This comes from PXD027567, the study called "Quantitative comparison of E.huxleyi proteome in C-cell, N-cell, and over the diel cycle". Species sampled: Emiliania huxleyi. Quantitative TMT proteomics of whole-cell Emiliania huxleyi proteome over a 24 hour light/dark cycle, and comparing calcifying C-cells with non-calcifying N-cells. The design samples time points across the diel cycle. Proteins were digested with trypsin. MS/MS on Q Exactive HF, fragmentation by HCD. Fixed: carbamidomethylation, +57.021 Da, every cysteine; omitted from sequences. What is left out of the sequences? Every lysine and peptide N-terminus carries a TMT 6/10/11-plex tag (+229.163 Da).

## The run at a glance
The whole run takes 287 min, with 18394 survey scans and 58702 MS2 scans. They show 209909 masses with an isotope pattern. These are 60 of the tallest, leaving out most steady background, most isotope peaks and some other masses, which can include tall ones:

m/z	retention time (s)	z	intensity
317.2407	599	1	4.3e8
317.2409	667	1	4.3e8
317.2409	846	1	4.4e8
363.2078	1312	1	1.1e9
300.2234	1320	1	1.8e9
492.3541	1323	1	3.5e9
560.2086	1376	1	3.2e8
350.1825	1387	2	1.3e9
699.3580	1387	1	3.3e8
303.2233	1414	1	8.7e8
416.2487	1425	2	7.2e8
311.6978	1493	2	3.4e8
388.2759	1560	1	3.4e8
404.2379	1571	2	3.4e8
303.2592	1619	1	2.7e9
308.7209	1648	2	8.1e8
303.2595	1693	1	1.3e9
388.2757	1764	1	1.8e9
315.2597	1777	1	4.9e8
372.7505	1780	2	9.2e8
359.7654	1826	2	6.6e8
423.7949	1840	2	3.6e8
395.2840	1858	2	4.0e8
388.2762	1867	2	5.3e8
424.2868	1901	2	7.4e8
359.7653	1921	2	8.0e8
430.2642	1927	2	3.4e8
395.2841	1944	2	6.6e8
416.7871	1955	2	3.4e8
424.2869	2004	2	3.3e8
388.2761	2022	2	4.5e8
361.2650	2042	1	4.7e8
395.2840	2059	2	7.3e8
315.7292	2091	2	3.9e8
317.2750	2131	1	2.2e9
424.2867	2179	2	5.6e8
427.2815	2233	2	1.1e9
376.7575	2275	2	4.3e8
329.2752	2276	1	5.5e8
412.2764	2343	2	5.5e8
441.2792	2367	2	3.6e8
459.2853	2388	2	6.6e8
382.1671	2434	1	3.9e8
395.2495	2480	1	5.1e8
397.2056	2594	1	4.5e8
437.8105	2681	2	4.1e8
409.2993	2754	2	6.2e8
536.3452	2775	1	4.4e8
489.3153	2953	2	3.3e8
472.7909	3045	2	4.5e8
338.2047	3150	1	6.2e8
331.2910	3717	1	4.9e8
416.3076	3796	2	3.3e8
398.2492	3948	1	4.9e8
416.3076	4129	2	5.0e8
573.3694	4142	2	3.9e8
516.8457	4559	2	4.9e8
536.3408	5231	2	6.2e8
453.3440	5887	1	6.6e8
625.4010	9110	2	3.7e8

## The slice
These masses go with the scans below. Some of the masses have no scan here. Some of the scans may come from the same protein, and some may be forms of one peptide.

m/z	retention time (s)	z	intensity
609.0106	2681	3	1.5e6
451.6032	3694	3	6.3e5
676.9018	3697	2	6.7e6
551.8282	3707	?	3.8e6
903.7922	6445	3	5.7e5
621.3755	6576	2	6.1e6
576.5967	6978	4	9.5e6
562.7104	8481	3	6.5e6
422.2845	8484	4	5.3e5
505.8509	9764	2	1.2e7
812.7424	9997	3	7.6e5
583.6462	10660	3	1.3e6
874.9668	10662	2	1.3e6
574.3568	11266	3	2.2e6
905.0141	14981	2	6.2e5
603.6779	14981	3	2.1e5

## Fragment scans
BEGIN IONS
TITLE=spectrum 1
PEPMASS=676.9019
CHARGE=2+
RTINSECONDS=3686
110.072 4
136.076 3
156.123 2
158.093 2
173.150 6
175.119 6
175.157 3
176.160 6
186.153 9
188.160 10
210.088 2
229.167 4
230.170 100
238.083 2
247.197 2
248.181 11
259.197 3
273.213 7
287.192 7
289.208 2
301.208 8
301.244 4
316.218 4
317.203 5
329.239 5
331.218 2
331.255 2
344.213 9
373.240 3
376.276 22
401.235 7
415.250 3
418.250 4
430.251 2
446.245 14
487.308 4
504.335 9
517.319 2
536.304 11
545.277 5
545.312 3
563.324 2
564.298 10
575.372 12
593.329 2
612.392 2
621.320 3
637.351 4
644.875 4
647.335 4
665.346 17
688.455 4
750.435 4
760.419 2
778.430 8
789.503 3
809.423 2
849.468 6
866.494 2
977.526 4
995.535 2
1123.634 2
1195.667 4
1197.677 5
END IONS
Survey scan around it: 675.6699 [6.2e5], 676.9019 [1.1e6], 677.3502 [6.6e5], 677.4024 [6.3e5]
Match: GGGYTLAQK
Certainty: 99%
Identified fragments: 230.170 (intact tag); 376.276 (y1); 665.346 (b5); 575.372 (y3); 536.304 (a4); 564.298 (b4); 344.213 (b2); 504.335 (y2); 778.430 (b6); 401.235 (b3); 287.192 (b1); 849.468 (b7); 977.526 (b8); 688.455 (y4); 637.351 (a5); 647.335 (b5-H2O); 487.308 (y2-NH3); 750.435 (a6); 316.218 (a2); 259.197 (a1); 789.503 (y5); 373.240 (a3); 136.076 (Imm-Y); 760.419 (b6-H2O)

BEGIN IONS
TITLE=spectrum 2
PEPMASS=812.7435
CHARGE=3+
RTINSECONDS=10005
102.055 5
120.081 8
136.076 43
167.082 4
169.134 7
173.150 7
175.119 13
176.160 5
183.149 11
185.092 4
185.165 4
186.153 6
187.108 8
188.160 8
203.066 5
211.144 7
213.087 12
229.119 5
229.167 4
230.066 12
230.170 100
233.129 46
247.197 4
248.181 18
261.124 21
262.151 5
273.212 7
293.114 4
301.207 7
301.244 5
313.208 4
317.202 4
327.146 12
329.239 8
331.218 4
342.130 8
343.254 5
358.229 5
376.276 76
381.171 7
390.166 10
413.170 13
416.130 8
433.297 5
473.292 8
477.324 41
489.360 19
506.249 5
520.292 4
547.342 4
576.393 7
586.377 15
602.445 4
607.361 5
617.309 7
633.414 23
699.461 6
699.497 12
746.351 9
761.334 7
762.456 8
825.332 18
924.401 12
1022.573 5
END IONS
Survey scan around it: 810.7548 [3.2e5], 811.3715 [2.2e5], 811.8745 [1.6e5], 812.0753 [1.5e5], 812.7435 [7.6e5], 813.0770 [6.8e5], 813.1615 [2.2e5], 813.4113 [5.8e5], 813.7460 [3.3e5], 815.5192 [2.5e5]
Match: M[Oxidation]EM[Oxidation]GDVIDVYPYEGVTK
Certainty: 99%
Identified fragments: 230.170 (intact tag); 376.276 (y1); 136.076 (Imm-Y); 477.324 (y2); 633.414 (y4); 825.332 (b5); 924.401 (b6); 390.166 (int(PYE)); 762.456 (y5); 761.334 (b5-CH4SO); 576.393 (y3); 1022.573 (y7); 506.249 (b2); 102.055 (Imm-E)

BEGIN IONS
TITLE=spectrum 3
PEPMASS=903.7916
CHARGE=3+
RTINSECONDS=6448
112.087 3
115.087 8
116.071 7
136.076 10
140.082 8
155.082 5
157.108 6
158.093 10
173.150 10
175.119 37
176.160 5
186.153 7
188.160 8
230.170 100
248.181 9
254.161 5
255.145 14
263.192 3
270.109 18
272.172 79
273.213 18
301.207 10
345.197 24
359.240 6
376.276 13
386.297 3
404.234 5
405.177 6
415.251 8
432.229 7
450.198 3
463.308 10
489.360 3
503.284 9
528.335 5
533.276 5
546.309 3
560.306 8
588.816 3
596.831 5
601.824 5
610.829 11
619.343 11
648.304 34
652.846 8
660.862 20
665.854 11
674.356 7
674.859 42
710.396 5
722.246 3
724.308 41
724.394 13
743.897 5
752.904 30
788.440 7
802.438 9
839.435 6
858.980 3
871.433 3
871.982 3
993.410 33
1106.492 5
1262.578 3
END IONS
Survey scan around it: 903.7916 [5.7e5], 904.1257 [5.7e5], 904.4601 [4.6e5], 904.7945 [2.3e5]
Match: DSTDKNTQVGVLPGDYCEPR
Certainty: 99%
Identified fragments: 230.170 (intact tag); 272.172 (y2); 674.859 (b8++); 724.308 (y5); 175.119 (y1); 648.304 (b4); 993.410 (y8); 752.904 (b10++); 345.197 (b1); 270.109 (int(PGD)); 255.145 (y2-NH3); 724.394 (b9++); 610.829 (b7++); 665.854 (b8-H2O++); 158.093 (y1-NH3); 136.076 (Imm-Y); 802.438 (b11++); 503.284 (b5++); 560.306 (b6++); 432.229 (b2); 157.108 (y1-H2O); 601.824 (b7-H2O++); 254.161 (y2-H2O); 533.276 (b3); 743.897 (b10-H2O++); 1106.492 (y9); 155.082 (int(PG)); 404.234 (a2); 112.087 (Imm-R-NH3); 722.246 (int(PGDYCE)); 858.980 (b12++); 1262.578 (y11)

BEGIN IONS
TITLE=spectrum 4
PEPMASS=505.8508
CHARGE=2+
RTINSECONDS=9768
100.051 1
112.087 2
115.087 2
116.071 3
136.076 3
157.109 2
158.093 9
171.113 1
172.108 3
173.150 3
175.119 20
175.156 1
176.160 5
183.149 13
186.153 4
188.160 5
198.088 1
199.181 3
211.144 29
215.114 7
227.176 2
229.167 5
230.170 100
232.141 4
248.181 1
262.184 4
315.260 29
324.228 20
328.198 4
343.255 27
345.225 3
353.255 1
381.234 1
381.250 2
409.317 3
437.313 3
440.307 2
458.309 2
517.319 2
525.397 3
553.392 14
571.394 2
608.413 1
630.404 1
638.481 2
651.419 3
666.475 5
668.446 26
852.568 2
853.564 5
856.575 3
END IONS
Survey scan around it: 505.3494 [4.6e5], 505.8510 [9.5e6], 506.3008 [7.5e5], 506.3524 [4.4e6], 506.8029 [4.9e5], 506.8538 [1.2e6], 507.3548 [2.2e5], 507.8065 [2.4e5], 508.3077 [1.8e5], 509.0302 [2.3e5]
Match: IPLIIGR
Certainty: 90%
Next best: LPILLGR (10%)
Identified fragments (first sequence): 230.170 (intact tag); 315.260 (a1); 343.255 (b1); 668.446 (y6); 175.119 (y1); 324.228 (int(PLI)); 553.392 (b3); 158.093 (y1-NH3); 215.114 (y2-NH3); 666.475 (b4); 328.198 (y3-NH3); 232.141 (y2); 437.313 (int(PLII)); 345.225 (y3); 525.397 (a3); 651.419 (y6-NH3); 638.481 (a4); 458.309 (y4); 112.087 (Imm-R-NH3); 571.394 (y5); 440.307 (b2); 157.109 (y1-H2O)

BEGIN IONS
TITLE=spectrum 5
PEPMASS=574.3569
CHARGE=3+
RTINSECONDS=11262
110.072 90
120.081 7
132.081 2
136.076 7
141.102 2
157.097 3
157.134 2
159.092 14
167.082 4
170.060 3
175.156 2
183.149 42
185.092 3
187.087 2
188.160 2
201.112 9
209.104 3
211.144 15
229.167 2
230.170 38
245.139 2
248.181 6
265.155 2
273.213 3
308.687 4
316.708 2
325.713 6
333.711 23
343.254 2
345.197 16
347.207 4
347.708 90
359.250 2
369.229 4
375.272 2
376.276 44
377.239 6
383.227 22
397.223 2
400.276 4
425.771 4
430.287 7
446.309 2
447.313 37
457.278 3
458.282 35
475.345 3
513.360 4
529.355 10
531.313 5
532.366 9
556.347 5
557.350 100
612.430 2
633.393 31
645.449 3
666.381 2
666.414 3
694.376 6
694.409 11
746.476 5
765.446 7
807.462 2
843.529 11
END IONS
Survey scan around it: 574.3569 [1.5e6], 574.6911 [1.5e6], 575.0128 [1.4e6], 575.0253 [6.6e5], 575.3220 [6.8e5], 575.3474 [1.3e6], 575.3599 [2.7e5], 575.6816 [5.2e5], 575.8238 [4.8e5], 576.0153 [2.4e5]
Match: DLVHAIPLWAK
Certainty: 99%
Identified fragments: 557.350 (b3); 347.708 (b4++); 110.072 (Imm-H); 376.276 (y1); 183.149 (int(IP-CO)); 230.170 (intact tag); 447.313 (y2); 458.282 (b2); 633.393 (y3); 383.227 (b5++); 345.197 (b1); 211.144 (int(IP)); 159.092 (Imm-W); 694.409 (b4); 843.529 (y5); 529.355 (a3); 430.287 (a2); 765.446 (b5); 746.476 (y4); 308.687 (y3-NH3++); 666.414 (a4); 209.104 (int(HA)); 397.223 (int(PLW)); 359.250 (y1-NH3)

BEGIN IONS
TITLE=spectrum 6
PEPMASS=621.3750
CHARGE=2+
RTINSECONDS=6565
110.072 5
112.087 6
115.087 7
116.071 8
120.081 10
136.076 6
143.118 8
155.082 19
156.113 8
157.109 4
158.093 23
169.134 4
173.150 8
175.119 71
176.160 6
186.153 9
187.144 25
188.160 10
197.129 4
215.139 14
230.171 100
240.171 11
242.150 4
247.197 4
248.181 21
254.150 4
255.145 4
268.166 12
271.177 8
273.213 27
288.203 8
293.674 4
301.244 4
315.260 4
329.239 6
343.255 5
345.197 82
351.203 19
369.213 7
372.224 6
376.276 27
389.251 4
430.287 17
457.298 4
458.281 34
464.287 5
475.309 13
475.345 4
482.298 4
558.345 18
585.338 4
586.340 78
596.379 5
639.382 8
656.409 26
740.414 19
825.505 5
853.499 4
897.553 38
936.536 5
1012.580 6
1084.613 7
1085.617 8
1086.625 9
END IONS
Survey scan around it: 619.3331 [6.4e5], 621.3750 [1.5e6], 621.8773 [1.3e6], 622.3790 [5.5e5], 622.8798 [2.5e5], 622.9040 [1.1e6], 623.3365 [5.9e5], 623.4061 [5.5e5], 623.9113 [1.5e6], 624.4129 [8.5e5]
Match: DLQPGITLR
Certainty: 99%
Identified fragments: 230.171 (intact tag); 345.197 (b1); 586.340 (b3); 175.119 (y1); 897.553 (y8); 458.281 (b2); 656.409 (y6); 187.144 (int(IT-CO)); 158.093 (y1-NH3); 740.414 (b5); 155.082 (int(PG)); 558.345 (a3); 430.287 (a2); 215.139 (int(IT)); 268.166 (int(PGI)); 271.177 (y2-NH3); 639.382 (y6-NH3); 288.203 (y2); 369.213 (int(PGIT)); 112.087 (Imm-R-NH3); 372.224 (y3-NH3); 936.536 (b7-H2O); 825.505 (a6); 853.499 (b6); 157.109 (y1-H2O); 197.129 (int(IT-H2O)); 389.251 (y3); 482.298 (int(PGITL)); 242.150 (int(LQ))

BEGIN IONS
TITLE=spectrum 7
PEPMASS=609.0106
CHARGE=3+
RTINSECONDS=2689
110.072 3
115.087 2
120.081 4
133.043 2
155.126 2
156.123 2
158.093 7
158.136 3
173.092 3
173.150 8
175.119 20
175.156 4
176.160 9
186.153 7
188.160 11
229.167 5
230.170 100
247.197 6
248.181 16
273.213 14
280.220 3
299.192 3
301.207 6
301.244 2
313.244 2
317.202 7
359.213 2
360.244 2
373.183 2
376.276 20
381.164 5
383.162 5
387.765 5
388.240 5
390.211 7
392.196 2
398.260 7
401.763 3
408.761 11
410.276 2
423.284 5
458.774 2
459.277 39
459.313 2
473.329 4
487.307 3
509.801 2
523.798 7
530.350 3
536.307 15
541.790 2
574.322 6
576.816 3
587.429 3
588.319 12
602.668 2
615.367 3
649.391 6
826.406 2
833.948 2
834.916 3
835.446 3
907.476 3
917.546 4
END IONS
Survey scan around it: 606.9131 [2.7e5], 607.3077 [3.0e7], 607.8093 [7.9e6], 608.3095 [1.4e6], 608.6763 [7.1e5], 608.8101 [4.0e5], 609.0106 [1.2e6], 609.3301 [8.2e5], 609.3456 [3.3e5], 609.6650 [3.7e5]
Match: KGGTDEEICK picked at isotope +1
Certainty: 99%
Identified fragments: 230.170 (intact tag); 459.277 (b5++); 376.276 (y1); 536.307 (y2); 588.319 (b7++); 523.798 (b6++); 649.391 (y3); 917.546 (b5); 907.476 (y5); 401.763 (b4++); 587.429 (b1); 602.668 (parent-H2O+++); 133.043 (Imm-C(cam))

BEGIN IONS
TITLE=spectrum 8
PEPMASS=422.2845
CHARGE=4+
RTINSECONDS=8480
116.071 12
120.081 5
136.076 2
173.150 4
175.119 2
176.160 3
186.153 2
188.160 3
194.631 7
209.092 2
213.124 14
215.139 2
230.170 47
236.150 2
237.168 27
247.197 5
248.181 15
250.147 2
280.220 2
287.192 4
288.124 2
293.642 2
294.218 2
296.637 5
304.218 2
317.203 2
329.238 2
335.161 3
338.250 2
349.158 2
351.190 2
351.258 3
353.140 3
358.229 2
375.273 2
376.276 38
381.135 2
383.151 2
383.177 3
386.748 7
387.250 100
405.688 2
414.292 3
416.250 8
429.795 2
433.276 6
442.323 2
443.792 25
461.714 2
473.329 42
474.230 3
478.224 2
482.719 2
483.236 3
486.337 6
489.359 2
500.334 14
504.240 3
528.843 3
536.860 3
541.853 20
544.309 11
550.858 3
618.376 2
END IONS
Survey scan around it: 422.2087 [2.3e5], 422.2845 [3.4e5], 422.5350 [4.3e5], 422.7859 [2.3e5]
Match: KADLLTIPK
Certainty: 99%
Identified fragments: 387.250 (b3++); 230.170 (intact tag); 473.329 (y2); 376.276 (y1); 237.168 (y2++); 443.792 (b4++); 541.853 (b6-H2O++); 500.334 (b5++); 550.858 (b6++); 215.139 (int(LT)); 294.218 (b1++)

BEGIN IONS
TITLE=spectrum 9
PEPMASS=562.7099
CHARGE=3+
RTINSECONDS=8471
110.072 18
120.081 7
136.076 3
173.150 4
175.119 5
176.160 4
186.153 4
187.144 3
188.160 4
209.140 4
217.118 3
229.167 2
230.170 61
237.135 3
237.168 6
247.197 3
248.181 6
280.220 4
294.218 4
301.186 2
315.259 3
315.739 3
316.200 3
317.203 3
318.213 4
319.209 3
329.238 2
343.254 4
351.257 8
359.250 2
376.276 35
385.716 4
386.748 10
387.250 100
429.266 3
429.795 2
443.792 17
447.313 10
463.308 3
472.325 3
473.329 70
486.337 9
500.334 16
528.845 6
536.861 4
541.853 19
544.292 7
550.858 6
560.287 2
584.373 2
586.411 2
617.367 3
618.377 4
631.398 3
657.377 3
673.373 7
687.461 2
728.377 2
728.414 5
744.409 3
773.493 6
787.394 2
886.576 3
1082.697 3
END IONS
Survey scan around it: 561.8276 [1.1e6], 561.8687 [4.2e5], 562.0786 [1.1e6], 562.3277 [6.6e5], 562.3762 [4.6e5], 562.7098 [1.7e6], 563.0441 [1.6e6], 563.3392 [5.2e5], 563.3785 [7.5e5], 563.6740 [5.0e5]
The same neutral mass as scan 8, in a different charge state and at about the same time. The peaks in common include that scan's b1++, b3++, b4++, b5++, b6++, y1, y2 and y2++.
Match: KADLLTIPK
Certainty: 99%
Identified fragments: 387.250 (b3++); 473.329 (y2); 230.170 (intact tag); 376.276 (y1); 541.853 (b6-H2O++); 443.792 (b4++); 500.334 (b5++); 773.493 (b3); 237.168 (y2++); 550.858 (b6++); 294.218 (b1++); 886.576 (b4); 1082.697 (b6-H2O); 687.461 (y4); 359.250 (y1-NH3); 586.411 (y3)

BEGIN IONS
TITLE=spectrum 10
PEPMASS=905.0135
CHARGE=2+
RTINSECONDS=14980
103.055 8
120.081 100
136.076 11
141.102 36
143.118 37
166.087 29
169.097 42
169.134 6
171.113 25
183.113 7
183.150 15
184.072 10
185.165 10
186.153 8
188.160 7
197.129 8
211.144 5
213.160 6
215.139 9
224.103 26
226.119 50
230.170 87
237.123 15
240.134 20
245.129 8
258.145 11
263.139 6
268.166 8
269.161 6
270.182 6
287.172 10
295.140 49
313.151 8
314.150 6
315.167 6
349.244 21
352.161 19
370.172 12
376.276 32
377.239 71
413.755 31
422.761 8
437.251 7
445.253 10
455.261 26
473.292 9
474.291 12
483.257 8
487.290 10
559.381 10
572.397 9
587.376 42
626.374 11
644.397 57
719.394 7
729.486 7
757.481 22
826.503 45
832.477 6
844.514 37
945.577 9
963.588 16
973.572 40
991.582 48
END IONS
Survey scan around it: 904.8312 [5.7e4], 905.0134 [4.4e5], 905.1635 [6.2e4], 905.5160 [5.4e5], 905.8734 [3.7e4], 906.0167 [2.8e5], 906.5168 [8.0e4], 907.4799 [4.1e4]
Match: FPIGISFPAGSGLVAF
Certainty: 99%
Identified fragments: 120.081 (Imm-F); 230.170 (intact tag); 377.239 (b1); 644.397 (b4); 226.119 (int(PAG)); 991.582 (b7); 826.503 (b6-H2O); 169.097 (int(PA)); 587.376 (b3); 973.572 (b7-H2O); 143.118 (int(IG-CO)); 844.514 (b6); 141.102 (int(PA-CO)); 166.087 (y1); 171.113 (int(IG)); 757.481 (b5); 349.244 (a1); 240.134 (int(GIS-H2O)); 963.588 (a7); 237.123 (y2); 183.150 (int(PI-CO)); 370.172 (int(PAGSG)); 474.291 (b2); 258.145 (int(GIS)); 185.165 (int(LV-CO)); 559.381 (a3); 268.166 (int(PIG)); 313.151 (int(PAGS)); 245.129 (int(FP)); 483.257 (int(PAGSGL)); 729.486 (a5); 315.167 (int(GSGL)); 213.160 (int(LV)); 270.182 (int(GLV)); 211.144 (int(PI))

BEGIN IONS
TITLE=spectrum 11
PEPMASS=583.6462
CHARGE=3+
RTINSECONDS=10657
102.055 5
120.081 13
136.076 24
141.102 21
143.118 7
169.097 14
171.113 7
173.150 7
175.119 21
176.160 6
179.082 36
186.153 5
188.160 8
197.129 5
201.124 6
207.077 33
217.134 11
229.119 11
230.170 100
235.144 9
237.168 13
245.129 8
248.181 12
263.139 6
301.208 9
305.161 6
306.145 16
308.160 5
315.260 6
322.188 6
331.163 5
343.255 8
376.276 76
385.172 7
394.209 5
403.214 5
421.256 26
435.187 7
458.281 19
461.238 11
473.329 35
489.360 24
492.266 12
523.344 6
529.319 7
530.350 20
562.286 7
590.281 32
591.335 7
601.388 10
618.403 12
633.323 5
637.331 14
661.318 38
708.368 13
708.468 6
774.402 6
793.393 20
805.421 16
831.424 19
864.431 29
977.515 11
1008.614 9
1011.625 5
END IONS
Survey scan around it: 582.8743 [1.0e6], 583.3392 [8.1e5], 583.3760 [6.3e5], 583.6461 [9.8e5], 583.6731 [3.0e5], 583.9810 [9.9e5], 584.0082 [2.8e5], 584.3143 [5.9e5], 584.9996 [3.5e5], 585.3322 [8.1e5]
Match: ACEALGLPATDVFR
Certainty: 99%
Identified fragments: 230.170 (intact tag); 661.318 (b4); 590.281 (b3); 421.256 (y3); 175.119 (y1); 831.424 (b6); 805.421 (y7); 637.331 (y5); 120.081 (Imm-F); 708.368 (y6); 461.238 (b2); 301.208 (b1); 385.172 (int(PATD)); 562.286 (a3); 774.402 (b5); 305.161 (y2-NH3); 322.188 (y2); 633.323 (a4); 102.055 (Imm-E); 394.209 (y7-H2O++); 403.214 (y7++)

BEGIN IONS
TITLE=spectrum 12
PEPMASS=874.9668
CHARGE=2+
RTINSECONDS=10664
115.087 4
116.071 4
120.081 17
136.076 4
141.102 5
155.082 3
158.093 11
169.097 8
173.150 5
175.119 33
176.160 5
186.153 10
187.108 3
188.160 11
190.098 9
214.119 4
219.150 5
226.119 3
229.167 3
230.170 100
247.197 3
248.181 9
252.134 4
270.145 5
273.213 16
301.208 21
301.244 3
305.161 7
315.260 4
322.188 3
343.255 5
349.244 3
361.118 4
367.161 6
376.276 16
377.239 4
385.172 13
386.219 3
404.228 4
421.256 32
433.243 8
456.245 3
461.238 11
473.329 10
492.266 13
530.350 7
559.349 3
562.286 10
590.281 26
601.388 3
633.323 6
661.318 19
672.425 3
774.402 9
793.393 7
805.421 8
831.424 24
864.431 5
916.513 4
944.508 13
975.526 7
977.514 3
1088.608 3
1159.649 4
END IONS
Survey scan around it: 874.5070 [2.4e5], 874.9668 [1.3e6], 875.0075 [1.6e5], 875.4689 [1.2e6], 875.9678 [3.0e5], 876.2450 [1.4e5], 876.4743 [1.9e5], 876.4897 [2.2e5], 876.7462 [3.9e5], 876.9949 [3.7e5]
The same neutral mass as scan 11, in a different charge state and at about the same time. Shared peaks include scan 11's b3, b4, b5, b6, y1, y2, y3 and y7.
Match: ACEALGLPATDVFR
Certainty: 99%
Identified fragments: 230.170 (intact tag); 175.119 (y1); 421.256 (y3); 590.281 (b3); 831.424 (b6); 301.208 (b1); 661.318 (b4); 120.081 (Imm-F); 273.213 (a1); 944.508 (b7); 385.172 (int(PATD)); 158.093 (y1-NH3); 461.238 (b2); 562.286 (a3); 774.402 (b5); 169.097 (int(PA)); 433.243 (a2); 805.421 (y7); 975.526 (y9); 305.161 (y2-NH3); 633.323 (a4); 141.102 (int(PA-CO)); 270.145 (int(PAT)); 916.513 (a7); 1159.649 (y11); 252.134 (int(PAT-H2O)); 404.228 (y3-NH3); 361.118 (int(CEA)); 1088.608 (y10); 322.188 (y2)

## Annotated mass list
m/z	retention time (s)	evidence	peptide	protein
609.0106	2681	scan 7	KGGTDEEICK picked at isotope +1	Aconitate hydratase B (A0A7S3W9P0)
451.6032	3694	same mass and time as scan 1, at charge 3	GGGYTLAQK	Aconitate hydratase B (A0A7S3W9P0)
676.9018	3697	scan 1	GGGYTLAQK	Aconitate hydratase B (A0A7S3W9P0)
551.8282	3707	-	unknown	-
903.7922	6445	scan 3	DSTDKNTQVGVLPGDYCEPR	Aconitate hydratase B (A0A7S3W9P0)
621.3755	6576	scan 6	DLQPGITLR	Aconitate hydratase B (A0A7S3W9P0)
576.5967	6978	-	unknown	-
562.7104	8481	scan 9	KADLLTIPK	Aconitate hydratase B (A0A7S3W9P0)
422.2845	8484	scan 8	KADLLTIPK	Aconitate hydratase B (A0A7S3W9P0)
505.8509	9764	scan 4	IPLIIGR	Aconitate hydratase B (A0A7S3W9P0)
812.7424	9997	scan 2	M[Oxidation]EM[Oxidation]GDVIDVYPYEGVTK	Aconitate hydratase B (A0A7S3W9P0)
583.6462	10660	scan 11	ACEALGLPATDVFR	Aconitate hydratase B (A0A7S3W9P0)
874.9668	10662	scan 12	ACEALGLPATDVFR	Aconitate hydratase B (A0A7S3W9P0)
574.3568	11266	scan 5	DLVHAIPLWAK	Aconitate hydratase B (A0A7S3W9P0)
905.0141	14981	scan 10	FPIGISFPAGSGLVAF	Aconitate hydratase B (A0A7S3W9P0)
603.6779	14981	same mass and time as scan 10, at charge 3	FPIGISFPAGSGLVAF	Aconitate hydratase B (A0A7S3W9P0)

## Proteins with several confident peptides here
- Scans 1, 2, 3, 4, 5, 6, 7, 8, 9, 10, 11 and 12: 10 peptides of Aconitate hydratase B (EHUX00137_LOCUS14710, A0A7S3W9P0). These scans cover residues 386-412, 430-436, 442-455, 466-474, 486-505, 600-615 and 638-666 of its 983 residues.